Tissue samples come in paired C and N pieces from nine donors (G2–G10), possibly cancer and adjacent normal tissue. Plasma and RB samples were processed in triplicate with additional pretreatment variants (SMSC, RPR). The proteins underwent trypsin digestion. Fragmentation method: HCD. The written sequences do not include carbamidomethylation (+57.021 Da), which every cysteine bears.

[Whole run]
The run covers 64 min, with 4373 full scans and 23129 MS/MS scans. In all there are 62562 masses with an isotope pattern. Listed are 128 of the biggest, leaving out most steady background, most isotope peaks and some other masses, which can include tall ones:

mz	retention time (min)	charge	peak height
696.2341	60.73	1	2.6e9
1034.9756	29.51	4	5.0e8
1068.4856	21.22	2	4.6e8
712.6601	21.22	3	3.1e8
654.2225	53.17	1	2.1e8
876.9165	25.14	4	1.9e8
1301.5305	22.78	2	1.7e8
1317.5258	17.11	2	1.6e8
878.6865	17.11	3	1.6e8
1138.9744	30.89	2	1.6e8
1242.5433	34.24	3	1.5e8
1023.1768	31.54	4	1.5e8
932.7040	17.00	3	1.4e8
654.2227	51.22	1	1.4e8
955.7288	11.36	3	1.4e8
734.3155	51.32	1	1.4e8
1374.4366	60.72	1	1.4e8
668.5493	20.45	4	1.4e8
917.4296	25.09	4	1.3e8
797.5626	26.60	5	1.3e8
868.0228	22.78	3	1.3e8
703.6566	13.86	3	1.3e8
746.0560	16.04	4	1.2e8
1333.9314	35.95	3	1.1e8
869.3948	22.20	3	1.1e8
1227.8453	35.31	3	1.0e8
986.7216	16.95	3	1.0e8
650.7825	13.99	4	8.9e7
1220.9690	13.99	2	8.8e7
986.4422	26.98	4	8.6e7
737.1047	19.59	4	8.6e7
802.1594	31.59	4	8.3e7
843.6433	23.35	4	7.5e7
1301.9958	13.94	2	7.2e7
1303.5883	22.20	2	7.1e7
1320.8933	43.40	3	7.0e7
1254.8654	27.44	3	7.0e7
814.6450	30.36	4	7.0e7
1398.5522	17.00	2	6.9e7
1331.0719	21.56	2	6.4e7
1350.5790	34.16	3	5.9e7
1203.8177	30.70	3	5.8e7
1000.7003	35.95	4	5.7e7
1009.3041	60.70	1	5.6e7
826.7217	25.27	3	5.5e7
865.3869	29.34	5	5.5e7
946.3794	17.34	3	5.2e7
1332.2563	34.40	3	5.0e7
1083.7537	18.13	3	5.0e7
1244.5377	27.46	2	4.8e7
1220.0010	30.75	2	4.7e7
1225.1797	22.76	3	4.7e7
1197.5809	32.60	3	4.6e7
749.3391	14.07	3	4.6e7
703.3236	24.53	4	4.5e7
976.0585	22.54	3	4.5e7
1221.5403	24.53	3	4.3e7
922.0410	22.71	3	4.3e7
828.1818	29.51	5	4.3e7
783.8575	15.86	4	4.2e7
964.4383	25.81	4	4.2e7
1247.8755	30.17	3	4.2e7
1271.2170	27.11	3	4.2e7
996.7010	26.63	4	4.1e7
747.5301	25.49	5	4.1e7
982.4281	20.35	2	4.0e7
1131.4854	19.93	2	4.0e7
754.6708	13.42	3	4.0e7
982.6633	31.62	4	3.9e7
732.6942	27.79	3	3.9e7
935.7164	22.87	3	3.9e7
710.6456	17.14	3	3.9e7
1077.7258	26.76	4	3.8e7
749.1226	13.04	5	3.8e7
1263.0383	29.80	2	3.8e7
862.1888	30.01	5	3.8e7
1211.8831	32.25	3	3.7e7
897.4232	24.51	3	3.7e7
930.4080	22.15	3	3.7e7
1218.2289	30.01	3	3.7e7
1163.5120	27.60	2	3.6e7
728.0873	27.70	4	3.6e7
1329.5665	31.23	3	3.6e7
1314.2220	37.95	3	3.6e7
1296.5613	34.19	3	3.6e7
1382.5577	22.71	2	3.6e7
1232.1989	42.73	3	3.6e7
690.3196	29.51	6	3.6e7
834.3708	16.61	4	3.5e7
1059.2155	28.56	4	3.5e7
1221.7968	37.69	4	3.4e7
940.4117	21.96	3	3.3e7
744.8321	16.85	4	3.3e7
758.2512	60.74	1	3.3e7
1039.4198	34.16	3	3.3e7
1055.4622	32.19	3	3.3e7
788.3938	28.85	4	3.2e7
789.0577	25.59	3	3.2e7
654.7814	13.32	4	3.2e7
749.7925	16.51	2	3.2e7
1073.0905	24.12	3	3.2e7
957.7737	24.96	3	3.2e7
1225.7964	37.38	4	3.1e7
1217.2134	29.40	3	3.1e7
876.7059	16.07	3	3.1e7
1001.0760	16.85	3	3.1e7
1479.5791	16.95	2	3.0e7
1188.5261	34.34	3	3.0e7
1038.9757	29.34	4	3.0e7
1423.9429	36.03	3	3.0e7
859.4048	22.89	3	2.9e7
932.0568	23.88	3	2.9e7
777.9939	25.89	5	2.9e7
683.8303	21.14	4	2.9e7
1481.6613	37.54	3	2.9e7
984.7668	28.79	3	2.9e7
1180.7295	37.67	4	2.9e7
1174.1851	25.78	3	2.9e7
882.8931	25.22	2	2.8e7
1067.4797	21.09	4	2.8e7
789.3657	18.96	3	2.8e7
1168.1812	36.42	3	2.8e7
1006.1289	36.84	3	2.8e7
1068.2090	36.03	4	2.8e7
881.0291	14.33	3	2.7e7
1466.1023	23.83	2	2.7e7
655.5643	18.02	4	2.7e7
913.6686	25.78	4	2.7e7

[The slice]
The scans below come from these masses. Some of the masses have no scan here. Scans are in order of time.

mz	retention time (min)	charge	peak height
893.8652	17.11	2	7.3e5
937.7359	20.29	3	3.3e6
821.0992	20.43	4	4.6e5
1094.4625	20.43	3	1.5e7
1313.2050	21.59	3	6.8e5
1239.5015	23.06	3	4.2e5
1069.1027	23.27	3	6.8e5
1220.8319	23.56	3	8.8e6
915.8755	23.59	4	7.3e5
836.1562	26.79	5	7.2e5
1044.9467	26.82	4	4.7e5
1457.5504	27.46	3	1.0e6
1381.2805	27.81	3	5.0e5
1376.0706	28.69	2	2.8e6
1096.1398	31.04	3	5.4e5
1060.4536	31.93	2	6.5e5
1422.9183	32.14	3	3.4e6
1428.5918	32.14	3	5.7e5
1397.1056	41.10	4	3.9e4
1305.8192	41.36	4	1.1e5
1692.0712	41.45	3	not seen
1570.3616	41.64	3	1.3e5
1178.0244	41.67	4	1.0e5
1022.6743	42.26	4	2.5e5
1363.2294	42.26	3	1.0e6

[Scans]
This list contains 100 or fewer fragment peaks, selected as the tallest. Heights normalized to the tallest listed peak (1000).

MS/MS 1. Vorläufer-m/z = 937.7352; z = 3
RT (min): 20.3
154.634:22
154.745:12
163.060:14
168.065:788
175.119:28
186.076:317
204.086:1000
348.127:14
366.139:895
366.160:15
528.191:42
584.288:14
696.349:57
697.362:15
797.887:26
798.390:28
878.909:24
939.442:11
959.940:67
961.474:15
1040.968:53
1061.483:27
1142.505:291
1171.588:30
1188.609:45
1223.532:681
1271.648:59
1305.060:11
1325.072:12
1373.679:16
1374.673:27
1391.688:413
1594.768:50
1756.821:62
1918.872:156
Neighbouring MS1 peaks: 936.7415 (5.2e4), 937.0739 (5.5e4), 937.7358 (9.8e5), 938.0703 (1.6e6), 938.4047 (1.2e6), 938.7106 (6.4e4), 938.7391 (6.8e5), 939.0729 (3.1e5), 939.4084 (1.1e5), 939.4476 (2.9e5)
Assigned peaks: 175.119 [y1 +R]; 584.288 [y5]; 697.362 [y6 +L]; 961.474 [y8 +YT]; 168.065 [HexNAc-2H2O]; 186.076 [HexNAc-H2O]; 204.086 [HexNAc]; 366.139 [HexHexNAc]; 528.191 [Hex2HexNAc]; 696.349 [Y1²⁺]; 797.887 [Y2²⁺]; 878.909 [Y3²⁺]; 959.940 [Y4²⁺]; 1040.968 [Y5²⁺]; 1188.609 [Y0]; 1391.688 [Y1]; 1594.768 [Y2]; 1756.821 [Y3]; 1918.872 [Y4]; 798.390 [Y2²⁺ 13C]
Candidate: LN(HexNAc4Hex5)YTLSQGHR (prob. 90%)

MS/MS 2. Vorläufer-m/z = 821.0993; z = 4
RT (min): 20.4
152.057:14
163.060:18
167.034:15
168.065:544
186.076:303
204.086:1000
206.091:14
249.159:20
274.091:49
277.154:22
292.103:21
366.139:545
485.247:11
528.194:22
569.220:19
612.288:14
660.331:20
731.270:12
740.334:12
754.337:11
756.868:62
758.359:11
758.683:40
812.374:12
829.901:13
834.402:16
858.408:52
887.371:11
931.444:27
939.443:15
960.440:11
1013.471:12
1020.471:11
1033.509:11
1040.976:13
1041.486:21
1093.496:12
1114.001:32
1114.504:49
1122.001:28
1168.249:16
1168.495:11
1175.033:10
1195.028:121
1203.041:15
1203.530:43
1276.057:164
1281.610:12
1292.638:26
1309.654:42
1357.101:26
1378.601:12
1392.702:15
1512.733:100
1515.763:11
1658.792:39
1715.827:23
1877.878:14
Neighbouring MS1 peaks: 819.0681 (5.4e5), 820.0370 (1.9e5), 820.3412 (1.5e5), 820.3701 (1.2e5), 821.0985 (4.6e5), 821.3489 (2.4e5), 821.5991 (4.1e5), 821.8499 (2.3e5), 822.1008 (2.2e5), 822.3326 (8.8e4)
Assigned peaks: 485.247 [y4]; 1033.509 [y9]; 277.154 [b2 +YL]; 740.334 [y7-NH3]; 249.159 [a2]; 168.065 [HexNAc-2H2O]; 186.076 [HexNAc-H2O]; 204.086 [HexNAc]; 366.139 [HexHexNAc]; 528.194 [Hex2HexNAc]; 756.868 [Y1²⁺]; 829.901 [Y1+Fuc²⁺]; 858.408 [Y2²⁺]; 931.444 [Y2+Fuc²⁺]; 939.443 [Y3²⁺]; 1020.471 [Y4²⁺]; 1309.654 [Y0]; 1512.733 [Y1]; 1658.792 [Y1+Fuc]; 1715.827 [Y2]; 1877.878 [Y3]
Candidate: YLYLASNHSNK, glycosylated (about 1972 Da of glycan, composition uncertain) (prob. 90%)

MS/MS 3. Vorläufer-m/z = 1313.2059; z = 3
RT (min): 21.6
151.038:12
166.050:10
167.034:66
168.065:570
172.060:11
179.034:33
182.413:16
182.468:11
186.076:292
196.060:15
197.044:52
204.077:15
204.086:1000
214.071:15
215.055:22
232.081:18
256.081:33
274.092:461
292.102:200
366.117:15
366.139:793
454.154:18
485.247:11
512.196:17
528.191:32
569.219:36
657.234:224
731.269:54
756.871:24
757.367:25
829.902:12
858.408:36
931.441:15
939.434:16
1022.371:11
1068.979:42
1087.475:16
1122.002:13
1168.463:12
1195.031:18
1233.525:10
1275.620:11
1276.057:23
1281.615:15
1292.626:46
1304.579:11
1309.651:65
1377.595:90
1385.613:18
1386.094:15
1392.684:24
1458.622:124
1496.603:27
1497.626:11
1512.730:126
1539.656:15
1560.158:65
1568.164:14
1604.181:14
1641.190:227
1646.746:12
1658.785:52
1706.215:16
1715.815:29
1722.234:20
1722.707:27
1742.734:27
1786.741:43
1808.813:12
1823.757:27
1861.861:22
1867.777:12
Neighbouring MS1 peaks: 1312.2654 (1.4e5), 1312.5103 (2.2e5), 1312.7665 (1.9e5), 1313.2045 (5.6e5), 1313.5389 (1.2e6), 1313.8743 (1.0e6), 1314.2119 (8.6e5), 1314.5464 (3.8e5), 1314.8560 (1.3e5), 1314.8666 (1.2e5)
Assigned peaks: 485.247 [y4]; 757.367 [y7 +ASN]; 168.065 [HexNAc-2H2O]; 186.076 [HexNAc-H2O]; 204.086 [HexNAc]; 274.092 [NeuAc-H2O]; 292.102 [NeuAc]; 366.139 [HexHexNAc]; 512.196 [HexHexNAcFuc]; 528.191 [Hex2HexNAc]; 657.234 [HexHexNAcNeuAc]; 756.871 [Y1²⁺]; 829.902 [Y1+Fuc²⁺]; 858.408 [Y2²⁺]; 931.441 [Y2+Fuc²⁺]; 939.434 [Y3²⁺]; 1309.651 [Y0]; 1512.730 [Y1]; 1658.785 [Y1+Fuc]; 1715.815 [Y2]; 1861.861 [Y2+Fuc]
Candidate: YLYLASN(HexNAc6Hex6Fuc1NeuAc1)HSNK (prob. 90%)

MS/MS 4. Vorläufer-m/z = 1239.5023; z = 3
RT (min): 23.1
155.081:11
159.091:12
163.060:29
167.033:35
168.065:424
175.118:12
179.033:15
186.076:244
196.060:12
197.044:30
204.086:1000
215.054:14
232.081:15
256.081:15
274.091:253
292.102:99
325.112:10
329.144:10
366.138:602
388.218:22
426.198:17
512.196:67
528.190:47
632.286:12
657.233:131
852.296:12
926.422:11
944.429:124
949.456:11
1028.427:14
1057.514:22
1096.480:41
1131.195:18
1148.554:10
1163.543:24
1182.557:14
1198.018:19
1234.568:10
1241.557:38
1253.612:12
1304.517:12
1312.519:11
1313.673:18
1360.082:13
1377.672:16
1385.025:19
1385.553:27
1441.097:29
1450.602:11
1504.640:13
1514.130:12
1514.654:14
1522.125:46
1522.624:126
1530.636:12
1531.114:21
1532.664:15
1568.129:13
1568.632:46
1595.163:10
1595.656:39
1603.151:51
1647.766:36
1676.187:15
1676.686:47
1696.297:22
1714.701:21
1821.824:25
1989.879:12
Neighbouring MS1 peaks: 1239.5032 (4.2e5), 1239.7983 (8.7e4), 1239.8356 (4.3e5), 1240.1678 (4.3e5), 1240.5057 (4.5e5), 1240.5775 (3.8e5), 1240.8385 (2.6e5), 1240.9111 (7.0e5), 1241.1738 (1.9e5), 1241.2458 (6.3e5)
Assigned peaks: 388.218 [y4]; 632.286 [y6 +DE]; 944.429 [y9 +PSQ]; 1057.514 [y10 +L]; 926.422 [y9-H2O]; 1028.427 [b9-NH3]; 168.065 [HexNAc-2H2O]; 186.076 [HexNAc-H2O]; 204.086 [HexNAc]; 366.138 [HexHexNAc]; 512.196 [HexHexNAcFuc]; 528.190 [Hex2HexNAc]; 1096.480 [Y1²⁺]; 1198.018 [Y2²⁺]; 1360.082 [Y4²⁺]; 1441.097 [Y5²⁺]; 155.081 [int GP]; 159.091 [immonium W]
Candidate: WNNTGCQALPSQDEGPSK plus an N-glycan near 1728 Da; its composition is open (prob. 90%)

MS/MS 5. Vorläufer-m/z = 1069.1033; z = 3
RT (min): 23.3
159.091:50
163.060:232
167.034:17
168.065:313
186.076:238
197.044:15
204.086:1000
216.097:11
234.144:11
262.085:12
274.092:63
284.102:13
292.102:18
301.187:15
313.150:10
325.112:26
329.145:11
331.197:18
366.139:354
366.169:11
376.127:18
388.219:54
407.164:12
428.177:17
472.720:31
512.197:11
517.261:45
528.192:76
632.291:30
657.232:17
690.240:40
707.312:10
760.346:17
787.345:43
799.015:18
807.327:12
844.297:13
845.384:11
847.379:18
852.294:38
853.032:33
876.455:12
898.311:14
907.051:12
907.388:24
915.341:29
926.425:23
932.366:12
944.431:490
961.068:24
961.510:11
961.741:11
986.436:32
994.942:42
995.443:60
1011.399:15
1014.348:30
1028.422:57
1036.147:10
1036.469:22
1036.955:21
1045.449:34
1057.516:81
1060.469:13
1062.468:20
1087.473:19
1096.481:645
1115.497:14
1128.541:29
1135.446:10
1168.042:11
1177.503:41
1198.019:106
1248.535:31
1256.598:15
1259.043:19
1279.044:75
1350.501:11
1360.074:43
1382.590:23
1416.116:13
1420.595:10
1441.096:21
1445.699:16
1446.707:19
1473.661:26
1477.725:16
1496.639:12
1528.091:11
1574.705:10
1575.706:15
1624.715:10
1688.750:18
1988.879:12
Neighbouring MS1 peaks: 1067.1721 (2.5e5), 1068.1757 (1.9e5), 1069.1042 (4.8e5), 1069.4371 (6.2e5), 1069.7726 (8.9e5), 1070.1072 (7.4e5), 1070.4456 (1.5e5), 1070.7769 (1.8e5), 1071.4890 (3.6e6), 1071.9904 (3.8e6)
Assigned peaks: 234.144 [y2 +SK]; 331.197 [y3 +P]; 388.219 [y4 +G]; 517.261 [y5 +E]; 632.291 [y6 +D]; 760.346 [y7 +Q]; 847.379 [y8 +S]; 944.431 [y9 +P]; 472.720 [y9²⁺]; 1057.516 [y10 +L]; 1128.541 [y11 +A]; 1256.598 [y12 +Q]; 1473.661 [y14 +GC]; 1574.705 [y15 +T]; 1688.750 [y16 +N]; 932.366 [b8]; 1045.449 [b9 +L]; 926.425 [y9-H2O]; 284.102 [b2-NH3]; 844.297 [b7-NH3]; 915.341 [b8-NH3]; 1028.422 [b9-NH3]; 168.065 [HexNAc-2H2O]; 186.076 [HexNAc-H2O]; 204.086 [HexNAc]; 366.139 [HexHexNAc]; 528.192 [Hex2HexNAc]; 799.015 [Y2³⁺]; 853.032 [Y3³⁺]; 907.051 [Y4³⁺]; 961.068 [Y5³⁺]; 994.942 [Y0²⁺]; 1096.481 [Y1²⁺]; 1198.019 [Y2²⁺]; 1279.044 [Y3²⁺]; 1360.074 [Y4²⁺]; 1441.096 [Y5²⁺]; 1988.879 [Y0]; 216.097 [int NT]; 313.150 [int PSQ]; 428.177 [int PSQD]; 159.091 [immonium W]; 907.388 [Y4³⁺ 13C]; 995.443 [Y0²⁺ 13C]; 1575.706 [y15 13C]
Candidate: WNNTGCQALPSQDEGPSK, glycosylated (about 1216 Da of glycan, composition uncertain) (prob. 90%)

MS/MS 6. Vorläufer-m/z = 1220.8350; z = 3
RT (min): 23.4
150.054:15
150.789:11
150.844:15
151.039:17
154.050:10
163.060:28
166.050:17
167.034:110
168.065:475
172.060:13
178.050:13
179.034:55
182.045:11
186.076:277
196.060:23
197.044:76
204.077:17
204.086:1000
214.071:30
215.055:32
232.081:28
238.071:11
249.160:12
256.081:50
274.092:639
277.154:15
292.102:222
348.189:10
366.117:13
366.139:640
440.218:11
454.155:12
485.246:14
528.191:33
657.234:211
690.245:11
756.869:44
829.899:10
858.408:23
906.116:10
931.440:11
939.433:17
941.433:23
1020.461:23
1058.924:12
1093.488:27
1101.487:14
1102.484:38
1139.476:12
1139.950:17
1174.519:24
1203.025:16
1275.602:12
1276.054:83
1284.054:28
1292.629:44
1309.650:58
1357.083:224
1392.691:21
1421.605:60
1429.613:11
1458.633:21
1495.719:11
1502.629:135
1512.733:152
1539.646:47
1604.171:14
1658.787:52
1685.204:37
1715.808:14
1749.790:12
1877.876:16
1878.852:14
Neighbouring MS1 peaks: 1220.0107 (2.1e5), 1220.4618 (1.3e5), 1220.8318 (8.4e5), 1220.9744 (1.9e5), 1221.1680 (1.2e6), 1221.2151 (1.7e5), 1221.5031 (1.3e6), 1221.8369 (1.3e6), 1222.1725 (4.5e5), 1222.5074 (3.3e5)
Assigned peaks: 348.189 [y3 +SNK]; 485.246 [y4 +H]; 277.154 [b2 +YL]; 440.218 [b3 +Y]; 249.160 [a2]; 168.065 [HexNAc-2H2O]; 186.076 [HexNAc-H2O]; 204.086 [HexNAc]; 274.092 [NeuAc-H2O]; 292.102 [NeuAc]; 366.139 [HexHexNAc]; 528.191 [Hex2HexNAc]; 657.234 [HexHexNAcNeuAc]; 756.869 [Y1²⁺]; 829.899 [Y1+Fuc²⁺]; 858.408 [Y2²⁺]; 931.440 [Y2+Fuc²⁺]; 939.433 [Y3²⁺]; 1020.461 [Y4²⁺]; 1101.487 [Y5²⁺]; 1309.650 [Y0]; 1512.733 [Y1]; 1658.787 [Y1+Fuc]; 1715.808 [Y2]; 1877.876 [Y3]
Candidate: YLYLASN(HexNAc4Hex5Fuc1NeuAc2)HSNK (prob. 90%)

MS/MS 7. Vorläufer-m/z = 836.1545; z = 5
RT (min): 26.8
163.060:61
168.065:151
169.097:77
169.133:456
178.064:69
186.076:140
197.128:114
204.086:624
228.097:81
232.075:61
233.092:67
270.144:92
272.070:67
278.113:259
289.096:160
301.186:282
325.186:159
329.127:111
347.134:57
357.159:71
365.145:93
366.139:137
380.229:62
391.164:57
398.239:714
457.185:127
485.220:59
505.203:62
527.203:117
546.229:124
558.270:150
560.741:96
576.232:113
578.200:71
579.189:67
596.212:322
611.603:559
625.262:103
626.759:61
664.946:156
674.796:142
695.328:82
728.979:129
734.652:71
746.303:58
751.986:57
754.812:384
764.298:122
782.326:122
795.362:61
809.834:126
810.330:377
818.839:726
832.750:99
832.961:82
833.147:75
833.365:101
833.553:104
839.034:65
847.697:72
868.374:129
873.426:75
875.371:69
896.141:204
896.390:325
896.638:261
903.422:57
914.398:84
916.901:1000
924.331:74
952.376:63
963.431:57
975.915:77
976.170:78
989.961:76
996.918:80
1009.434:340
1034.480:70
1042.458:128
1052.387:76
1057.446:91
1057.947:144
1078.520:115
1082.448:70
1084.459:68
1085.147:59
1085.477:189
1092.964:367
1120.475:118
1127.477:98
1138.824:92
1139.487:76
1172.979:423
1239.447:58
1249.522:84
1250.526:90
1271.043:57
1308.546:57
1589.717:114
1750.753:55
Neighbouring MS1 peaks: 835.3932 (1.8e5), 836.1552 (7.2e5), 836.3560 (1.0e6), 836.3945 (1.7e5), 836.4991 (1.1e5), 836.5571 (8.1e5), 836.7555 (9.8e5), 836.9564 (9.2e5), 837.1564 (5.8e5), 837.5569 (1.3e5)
Assigned peaks: 301.186 [y3 +PGK]; 398.239 [y4 +P]; 558.270 [y5 +C]; 695.328 [y6 +H]; 903.422 [y8 +HA]; 1120.475 [y10 +GC]; 560.741 [y10²⁺]; 1249.522 [y11 +E]; 625.262 [y11²⁺]; 674.796 [y12²⁺ +V]; 754.812 [y13²⁺ +C]; 818.839 [y14²⁺ +Q]; 546.229 [y14³⁺]; 868.374 [y15²⁺ +V]; 916.901 [y16²⁺ +P]; 611.603 [y16³⁺]; 996.918 [y17²⁺ +C]; 664.946 [y17³⁺]; 1009.434 [y26³⁺]; 1042.458 [y27³⁺ +V]; 1085.147 [y28³⁺ +Q]; 278.113 [b2 +YN]; 365.145 [b3 +S]; 596.212 [b5 +CA]; 764.298 [b7 +PA]; 924.331 [b8 +C]; 1052.387 [b9 +Q]; 952.376 [b16²⁺]; 1057.446 [b18²⁺ +PL]; 1092.964 [b19²⁺ +A]; 1172.979 [b20²⁺ +C]; 1271.043 [b22²⁺ +PV]; 380.229 [y4-H2O]; 809.834 [y14-H2O²⁺]; 810.330 [y14-NH3²⁺]; 347.134 [b3-H2O]; 578.200 [b5-H2O]; 579.189 [b5-NH3]; 1084.459 [b19-NH3²⁺]; 832.750 [precursor-NH3⁵⁺]; 169.097 [int AP]; 169.133 [int PV-CO]; 197.128 [int PV]; 232.075 [int CA]; 289.096 [int CQ]; 325.186 [int PVQ]; 329.127 [int CAP]; 357.159 [int CPV]; 457.185 [int PACQ]; 485.220 [int CPVQ]; 527.203 [int TCQH]; 1057.947 [b18²⁺ 13C]; 1085.477 [y28³⁺ 13C]; 1250.526 [y11 13C]
Candidate: YNSCAPACQVTCQHPEPLACPVQCVEGCHAHCPPGK (prob. 99%)

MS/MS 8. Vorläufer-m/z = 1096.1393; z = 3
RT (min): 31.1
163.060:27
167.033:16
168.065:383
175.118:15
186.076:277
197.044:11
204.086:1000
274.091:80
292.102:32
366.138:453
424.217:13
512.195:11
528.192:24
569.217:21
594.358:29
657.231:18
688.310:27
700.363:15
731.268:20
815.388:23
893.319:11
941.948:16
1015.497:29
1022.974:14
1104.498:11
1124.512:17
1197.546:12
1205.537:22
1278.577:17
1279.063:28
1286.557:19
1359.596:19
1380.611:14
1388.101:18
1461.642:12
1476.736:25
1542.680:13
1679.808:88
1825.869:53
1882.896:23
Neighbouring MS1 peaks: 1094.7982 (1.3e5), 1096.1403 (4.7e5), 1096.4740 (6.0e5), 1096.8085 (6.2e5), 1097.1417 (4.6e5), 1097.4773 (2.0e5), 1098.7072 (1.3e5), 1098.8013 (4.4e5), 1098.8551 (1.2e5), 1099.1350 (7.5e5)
Assigned peaks: 424.217 [y3 +YNK]; 700.363 [y5 +YL]; 815.388 [y6 +D]; 1015.497 [y8 +TV]; 168.065 [HexNAc-2H2O]; 186.076 [HexNAc-H2O]; 204.086 [HexNAc]; 366.138 [HexHexNAc]; 512.195 [HexHexNAcFuc]; 528.192 [Hex2HexNAc]; 941.948 [Y2²⁺]; 1022.974 [Y3²⁺]; 1476.736 [Y0]; 1679.808 [Y1]; 1825.869 [Y1+Fuc]; 1882.896 [Y2]
Candidate: YANITVDYLYNK, glycosylated (about 1810 Da of glycan, composition uncertain) (prob. 90%)

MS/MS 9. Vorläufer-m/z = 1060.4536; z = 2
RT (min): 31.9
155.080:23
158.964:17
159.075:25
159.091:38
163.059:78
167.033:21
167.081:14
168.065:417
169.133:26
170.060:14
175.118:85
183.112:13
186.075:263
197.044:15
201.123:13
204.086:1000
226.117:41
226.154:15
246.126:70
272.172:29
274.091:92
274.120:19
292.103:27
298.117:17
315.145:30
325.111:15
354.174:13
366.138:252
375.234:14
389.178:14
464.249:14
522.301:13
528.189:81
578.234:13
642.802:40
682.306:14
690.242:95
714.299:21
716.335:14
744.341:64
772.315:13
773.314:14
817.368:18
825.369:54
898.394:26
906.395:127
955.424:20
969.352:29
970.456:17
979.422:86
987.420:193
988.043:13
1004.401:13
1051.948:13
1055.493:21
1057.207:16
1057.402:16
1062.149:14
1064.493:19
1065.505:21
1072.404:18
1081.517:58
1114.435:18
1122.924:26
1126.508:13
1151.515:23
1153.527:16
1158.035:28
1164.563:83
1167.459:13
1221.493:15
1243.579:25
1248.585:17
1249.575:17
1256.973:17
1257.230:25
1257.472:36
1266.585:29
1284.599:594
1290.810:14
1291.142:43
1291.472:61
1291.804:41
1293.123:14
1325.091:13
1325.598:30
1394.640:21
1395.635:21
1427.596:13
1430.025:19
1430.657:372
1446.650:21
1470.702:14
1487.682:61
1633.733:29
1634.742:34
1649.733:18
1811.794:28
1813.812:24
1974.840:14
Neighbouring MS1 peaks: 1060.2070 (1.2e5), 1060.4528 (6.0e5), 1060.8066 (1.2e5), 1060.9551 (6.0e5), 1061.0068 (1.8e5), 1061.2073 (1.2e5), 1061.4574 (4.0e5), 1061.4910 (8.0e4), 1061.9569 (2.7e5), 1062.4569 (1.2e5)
Assigned peaks: 175.118 [y1 +R]; 375.234 [y3 +TV]; 522.301 [y4 +F]; 315.145 [b2 +WQ]; 298.117 [b2-NH3]; 168.065 [HexNAc-2H2O]; 186.075 [HexNAc-H2O]; 204.086 [HexNAc]; 366.138 [HexHexNAc]; 528.189 [Hex2HexNAc]; 642.802 [Y1²⁺]; 744.341 [Y2²⁺]; 817.368 [Y2+Fuc²⁺]; 825.369 [Y3²⁺]; 906.395 [Y4²⁺]; 987.420 [Y5²⁺]; 1081.517 [Y0]; 1284.599 [Y1]; 1430.657 [Y1+Fuc]; 1487.682 [Y2]; 1633.733 [Y2+Fuc]; 1649.733 [Y3]; 1811.794 [Y4]; 183.112 [int TV-H2O]; 201.123 [int TV]; 159.091 [immonium W]; 1634.742 [Y2+Fuc 13C]
Candidate: WQMNFTVR, glycosylated (about 1038 Da of glycan, composition uncertain) (prob. 90%)

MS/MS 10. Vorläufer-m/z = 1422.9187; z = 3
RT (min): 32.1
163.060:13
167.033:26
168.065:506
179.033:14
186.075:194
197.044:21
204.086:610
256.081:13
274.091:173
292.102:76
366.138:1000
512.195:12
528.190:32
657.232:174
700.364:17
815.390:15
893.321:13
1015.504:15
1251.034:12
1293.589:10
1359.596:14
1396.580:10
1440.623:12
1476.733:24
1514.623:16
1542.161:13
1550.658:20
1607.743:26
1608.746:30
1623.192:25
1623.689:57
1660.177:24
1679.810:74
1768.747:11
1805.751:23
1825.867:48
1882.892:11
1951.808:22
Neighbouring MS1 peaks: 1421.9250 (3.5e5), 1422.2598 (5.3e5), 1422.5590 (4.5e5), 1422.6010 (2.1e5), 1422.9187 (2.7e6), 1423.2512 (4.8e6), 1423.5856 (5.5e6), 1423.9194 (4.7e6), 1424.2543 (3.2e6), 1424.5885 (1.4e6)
Assigned peaks: 700.364 [y5]; 815.390 [y6 +D]; 1015.504 [y8 +TV]; 168.065 [HexNAc-2H2O]; 186.075 [HexNAc-H2O]; 204.086 [HexNAc]; 274.091 [NeuAc-H2O]; 292.102 [NeuAc]; 366.138 [HexHexNAc]; 512.195 [HexHexNAcFuc]; 528.190 [Hex2HexNAc]; 657.232 [HexHexNAcNeuAc]; 1476.733 [Y0]; 1679.810 [Y1]; 1825.867 [Y1+Fuc]; 1882.892 [Y2]
Candidate: YAN(HexNAc6Hex7Fuc1NeuAc1)ITVDYLYNK (prob. 90%)

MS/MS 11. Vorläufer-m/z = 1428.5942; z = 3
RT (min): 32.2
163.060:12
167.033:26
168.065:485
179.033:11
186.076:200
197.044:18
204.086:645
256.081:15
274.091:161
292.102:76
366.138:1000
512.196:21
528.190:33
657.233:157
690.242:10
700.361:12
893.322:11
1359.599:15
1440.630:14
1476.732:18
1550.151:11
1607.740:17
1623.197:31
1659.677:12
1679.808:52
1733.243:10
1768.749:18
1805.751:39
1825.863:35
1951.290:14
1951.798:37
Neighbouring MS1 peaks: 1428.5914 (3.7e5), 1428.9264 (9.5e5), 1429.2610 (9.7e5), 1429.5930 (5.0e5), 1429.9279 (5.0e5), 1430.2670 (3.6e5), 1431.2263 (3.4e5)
Assigned peaks: none made
Candidate: no peptide assigned

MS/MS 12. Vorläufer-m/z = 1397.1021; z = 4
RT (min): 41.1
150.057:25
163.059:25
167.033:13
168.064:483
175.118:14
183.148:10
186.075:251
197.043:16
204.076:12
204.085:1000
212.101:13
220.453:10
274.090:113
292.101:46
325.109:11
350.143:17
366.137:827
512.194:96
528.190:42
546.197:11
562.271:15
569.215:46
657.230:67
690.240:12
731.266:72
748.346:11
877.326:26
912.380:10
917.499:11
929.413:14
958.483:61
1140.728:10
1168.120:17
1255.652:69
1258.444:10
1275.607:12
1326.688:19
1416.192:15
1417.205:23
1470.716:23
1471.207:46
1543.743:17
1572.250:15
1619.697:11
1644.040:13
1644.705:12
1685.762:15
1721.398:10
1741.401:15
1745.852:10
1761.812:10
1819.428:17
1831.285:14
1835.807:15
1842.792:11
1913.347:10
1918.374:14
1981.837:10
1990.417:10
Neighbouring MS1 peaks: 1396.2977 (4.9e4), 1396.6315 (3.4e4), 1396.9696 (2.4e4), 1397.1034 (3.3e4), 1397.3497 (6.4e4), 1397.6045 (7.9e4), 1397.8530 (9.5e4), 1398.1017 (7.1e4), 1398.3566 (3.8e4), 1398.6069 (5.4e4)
Assigned peaks: 175.118 [y1 +R]; 562.271 [y5]; 748.346 [y6 +W]; 958.483 [y8 +PI]; 1255.652 [y11 +PSI]; 1326.688 [y12 +A]; 212.101 [b2 +NP]; 929.413 [b8]; 912.380 [b8-NH3]; 168.064 [HexNAc-2H2O]; 186.075 [HexNAc-H2O]; 204.085 [HexNAc]; 366.137 [HexHexNAc]; 512.194 [HexHexNAcFuc]; 528.190 [Hex2HexNAc]; 1470.716 [Y1²⁺]; 1543.743 [Y1+Fuc²⁺]; 1572.250 [Y2²⁺]; 1471.207 [Y1²⁺ 13C]
Candidate: NPNNDQVFPNGTLAPSIPIWGGSWR, glycosylated (about 2848 Da of glycan, composition uncertain) (prob. 90%)

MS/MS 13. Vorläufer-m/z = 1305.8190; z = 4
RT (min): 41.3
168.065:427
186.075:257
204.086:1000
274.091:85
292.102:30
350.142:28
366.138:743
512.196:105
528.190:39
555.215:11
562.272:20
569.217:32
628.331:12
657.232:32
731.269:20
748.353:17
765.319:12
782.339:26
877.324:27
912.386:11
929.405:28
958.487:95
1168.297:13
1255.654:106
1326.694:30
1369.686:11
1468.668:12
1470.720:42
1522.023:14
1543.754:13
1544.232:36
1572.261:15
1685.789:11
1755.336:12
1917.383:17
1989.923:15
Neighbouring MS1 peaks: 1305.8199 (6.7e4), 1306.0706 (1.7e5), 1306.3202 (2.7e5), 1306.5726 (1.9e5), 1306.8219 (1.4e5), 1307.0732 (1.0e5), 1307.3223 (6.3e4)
Assigned peaks: 562.272 [y5]; 748.353 [y6 +W]; 958.487 [y8 +PI]; 1255.654 [y11 +PSI]; 628.331 [y11²⁺]; 1326.694 [y12 +A]; 555.215 [b5]; 782.339 [b7 +QV]; 929.405 [b8 +F]; 765.319 [b7-NH3]; 912.386 [b8-NH3]; 168.065 [HexNAc-2H2O]; 186.075 [HexNAc-H2O]; 204.086 [HexNAc]; 366.138 [HexHexNAc]; 512.196 [HexHexNAcFuc]; 528.190 [Hex2HexNAc]; 1470.720 [Y1²⁺]; 1543.754 [Y1+Fuc²⁺]; 1572.261 [Y2²⁺]
Candidate: NPNNDQVFPNGTLAPSIPIWGGSWR carrying about 2483 Da of N-glycan of unsettled composition (prob. 90%)

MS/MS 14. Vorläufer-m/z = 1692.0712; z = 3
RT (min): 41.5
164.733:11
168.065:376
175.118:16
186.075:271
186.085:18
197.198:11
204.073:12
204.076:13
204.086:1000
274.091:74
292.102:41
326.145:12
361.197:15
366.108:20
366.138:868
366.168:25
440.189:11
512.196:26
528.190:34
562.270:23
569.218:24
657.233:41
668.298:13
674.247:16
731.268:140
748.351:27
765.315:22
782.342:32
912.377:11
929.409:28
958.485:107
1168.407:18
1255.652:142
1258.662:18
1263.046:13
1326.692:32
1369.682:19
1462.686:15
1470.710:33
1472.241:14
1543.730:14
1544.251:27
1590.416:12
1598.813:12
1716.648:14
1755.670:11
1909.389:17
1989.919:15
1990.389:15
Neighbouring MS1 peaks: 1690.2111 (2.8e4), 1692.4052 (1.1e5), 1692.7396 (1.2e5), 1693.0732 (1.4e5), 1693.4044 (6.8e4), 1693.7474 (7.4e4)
Assigned peaks: 175.118 [y1 +R]; 361.197 [y2 +W]; 562.270 [y5 +GGS]; 748.351 [y6 +W]; 958.485 [y8 +PI]; 1255.652 [y11 +PSI]; 1326.692 [y12 +A]; 326.145 [b3 +NPN]; 440.189 [b4 +N]; 782.342 [b7 +DQV]; 929.409 [b8 +F]; 366.168 [y6-NH3²⁺]; 765.315 [b7-NH3]; 912.377 [b8-NH3]; 168.065 [HexNAc-2H2O]; 186.075 [HexNAc-H2O]; 204.086 [HexNAc]; 366.138 [HexHexNAc]; 512.196 [HexHexNAcFuc]; 528.190 [Hex2HexNAc]; 1470.710 [Y1²⁺]; 1543.730 [Y1+Fuc²⁺]; 668.298 [int PNNDQV]
Candidate: NPNNDQVFPNGTLAPSIPIWGGSWR with an N-glycan of about 2337 Da, composition not settled (prob. 90%)

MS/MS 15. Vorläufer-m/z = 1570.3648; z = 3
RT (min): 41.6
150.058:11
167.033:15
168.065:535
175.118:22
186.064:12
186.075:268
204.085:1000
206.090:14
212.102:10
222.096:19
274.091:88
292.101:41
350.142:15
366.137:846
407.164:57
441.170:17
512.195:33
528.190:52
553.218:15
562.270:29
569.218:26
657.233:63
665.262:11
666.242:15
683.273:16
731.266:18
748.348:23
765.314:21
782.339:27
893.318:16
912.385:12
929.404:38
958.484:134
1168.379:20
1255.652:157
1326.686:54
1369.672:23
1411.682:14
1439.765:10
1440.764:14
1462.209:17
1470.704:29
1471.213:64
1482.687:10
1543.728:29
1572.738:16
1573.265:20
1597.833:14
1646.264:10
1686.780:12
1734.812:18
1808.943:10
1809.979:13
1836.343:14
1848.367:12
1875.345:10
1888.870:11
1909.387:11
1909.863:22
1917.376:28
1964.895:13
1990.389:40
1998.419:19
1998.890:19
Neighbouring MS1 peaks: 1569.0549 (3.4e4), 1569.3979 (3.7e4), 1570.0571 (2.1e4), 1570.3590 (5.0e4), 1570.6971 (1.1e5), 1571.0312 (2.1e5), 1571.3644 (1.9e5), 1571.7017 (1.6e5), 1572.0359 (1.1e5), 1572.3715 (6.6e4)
Assigned peaks: 175.118 [y1 +R]; 562.270 [y5]; 748.348 [y6 +W]; 958.484 [y8 +PI]; 1255.652 [y11 +PSI]; 1326.686 [y12 +A]; 1439.765 [y13 +L]; 1597.833 [y15 +GT]; 1808.943 [y17 +PN]; 212.102 [b2 +NP]; 683.273 [b6]; 782.339 [b7 +V]; 929.404 [b8 +F]; 1482.687 [b14]; 665.262 [b6-H2O]; 666.242 [b6-NH3]; 765.314 [b7-NH3]; 912.385 [b8-NH3]; 168.065 [HexNAc-2H2O]; 186.075 [HexNAc-H2O]; 204.085 [HexNAc]; 366.137 [HexHexNAc]; 512.195 [HexHexNAcFuc]; 528.190 [Hex2HexNAc]; 1470.704 [Y1²⁺]; 1543.728 [Y1+Fuc²⁺]; 441.170 [int PNND]; 1440.764 [y13 13C]; 1471.213 [Y1²⁺ 13C]
Candidate: NPNNDQVFPNGTLAPSIPIWGGSWR, glycosylated (about 1972 Da of glycan, composition uncertain) (prob. 90%)

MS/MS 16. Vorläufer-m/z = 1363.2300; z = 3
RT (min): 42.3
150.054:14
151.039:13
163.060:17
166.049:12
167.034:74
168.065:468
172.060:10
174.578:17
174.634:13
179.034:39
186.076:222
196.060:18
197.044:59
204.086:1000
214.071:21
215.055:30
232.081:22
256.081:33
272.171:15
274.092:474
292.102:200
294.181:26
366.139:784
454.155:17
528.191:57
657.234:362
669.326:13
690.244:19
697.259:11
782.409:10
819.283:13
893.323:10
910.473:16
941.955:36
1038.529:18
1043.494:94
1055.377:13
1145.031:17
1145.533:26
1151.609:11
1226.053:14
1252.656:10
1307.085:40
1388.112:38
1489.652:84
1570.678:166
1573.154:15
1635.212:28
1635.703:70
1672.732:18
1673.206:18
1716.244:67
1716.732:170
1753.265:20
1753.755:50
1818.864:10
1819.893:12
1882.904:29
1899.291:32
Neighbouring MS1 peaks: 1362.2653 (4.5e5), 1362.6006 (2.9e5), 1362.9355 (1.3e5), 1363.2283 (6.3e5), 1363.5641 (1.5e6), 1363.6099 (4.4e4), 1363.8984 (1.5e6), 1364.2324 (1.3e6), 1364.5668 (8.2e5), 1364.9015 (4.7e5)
Assigned peaks: 294.181 [y2 +FK]; 669.326 [y5 +M(ox)EV]; 782.409 [y6 +L]; 910.473 [y7 +Q]; 1038.529 [y8 +Q]; 1151.609 [y9 +L]; 1252.656 [y10 +T]; 168.065 [HexNAc-2H2O]; 186.076 [HexNAc-H2O]; 204.086 [HexNAc]; 274.092 [NeuAc-H2O]; 292.102 [NeuAc]; 366.139 [HexHexNAc]; 528.191 [Hex2HexNAc]; 657.234 [HexHexNAcNeuAc]; 941.955 [Y0²⁺]; 1043.494 [Y1²⁺]; 1145.031 [Y2²⁺]; 1226.053 [Y3²⁺]; 1307.085 [Y4²⁺]; 1388.112 [Y5²⁺]; 1882.904 [Y0]; 1145.533 [Y2²⁺ 13C]
Candidate: LGACN(HexNAc4Hex5NeuAc2)DTLQQLM(ox)EVFK (prob. 90%)

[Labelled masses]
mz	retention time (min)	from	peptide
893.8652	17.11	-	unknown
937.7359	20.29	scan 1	LN(HexNAc4Hex5)YTLSQGHR
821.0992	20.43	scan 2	YLYLASNHSNK with an N-glycan of about 1972 Da, composition not settled
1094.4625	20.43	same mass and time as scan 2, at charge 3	YLYLASNHSNK plus an N-glycan near 1972 Da; its composition is open
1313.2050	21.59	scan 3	YLYLASN(HexNAc6Hex6Fuc1NeuAc1)HSNK
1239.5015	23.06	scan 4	WNNTGCQALPSQDEGPSK carrying about 1728 Da of N-glycan of unsettled composition
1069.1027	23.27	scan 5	WNNTGCQALPSQDEGPSK, glycosylated (about 1216 Da of glycan, composition uncertain)
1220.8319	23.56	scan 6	YLYLASN(HexNAc4Hex5Fuc1NeuAc2)HSNK
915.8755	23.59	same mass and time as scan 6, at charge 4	YLYLASN(HexNAc4Hex5Fuc1NeuAc2)HSNK
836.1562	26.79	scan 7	YNSCAPACQVTCQHPEPLACPVQCVEGCHAHCPPGK
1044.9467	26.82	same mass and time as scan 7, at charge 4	YNSCAPACQVTCQHPEPLACPVQCVEGCHAHCPPGK
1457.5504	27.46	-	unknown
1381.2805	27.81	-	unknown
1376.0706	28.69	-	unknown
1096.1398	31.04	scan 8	YANITVDYLYNK carrying about 1810 Da of N-glycan of unsettled composition
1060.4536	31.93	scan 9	WQMNFTVR, glycosylated (about 1038 Da of glycan, composition uncertain)
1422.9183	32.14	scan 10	YAN(HexNAc6Hex7Fuc1NeuAc1)ITVDYLYNK
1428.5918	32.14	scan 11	unknown
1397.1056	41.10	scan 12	NPNNDQVFPNGTLAPSIPIWGGSWR carrying about 2848 Da of N-glycan of unsettled composition
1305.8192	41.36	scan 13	NPNNDQVFPNGTLAPSIPIWGGSWR plus an N-glycan near 2483 Da; its composition is open
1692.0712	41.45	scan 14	NPNNDQVFPNGTLAPSIPIWGGSWR carrying about 2337 Da of N-glycan of unsettled composition
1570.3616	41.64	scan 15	NPNNDQVFPNGTLAPSIPIWGGSWR with an N-glycan of about 1972 Da, composition not settled
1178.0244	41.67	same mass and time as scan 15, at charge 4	NPNNDQVFPNGTLAPSIPIWGGSWR, glycosylated (about 1972 Da of glycan, composition uncertain)
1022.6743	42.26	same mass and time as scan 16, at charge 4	LGACN(HexNAc4Hex5NeuAc2)DTLQQLM(ox)EVFK
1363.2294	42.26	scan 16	LGACN(HexNAc4Hex5NeuAc2)DTLQQLM(ox)EVFK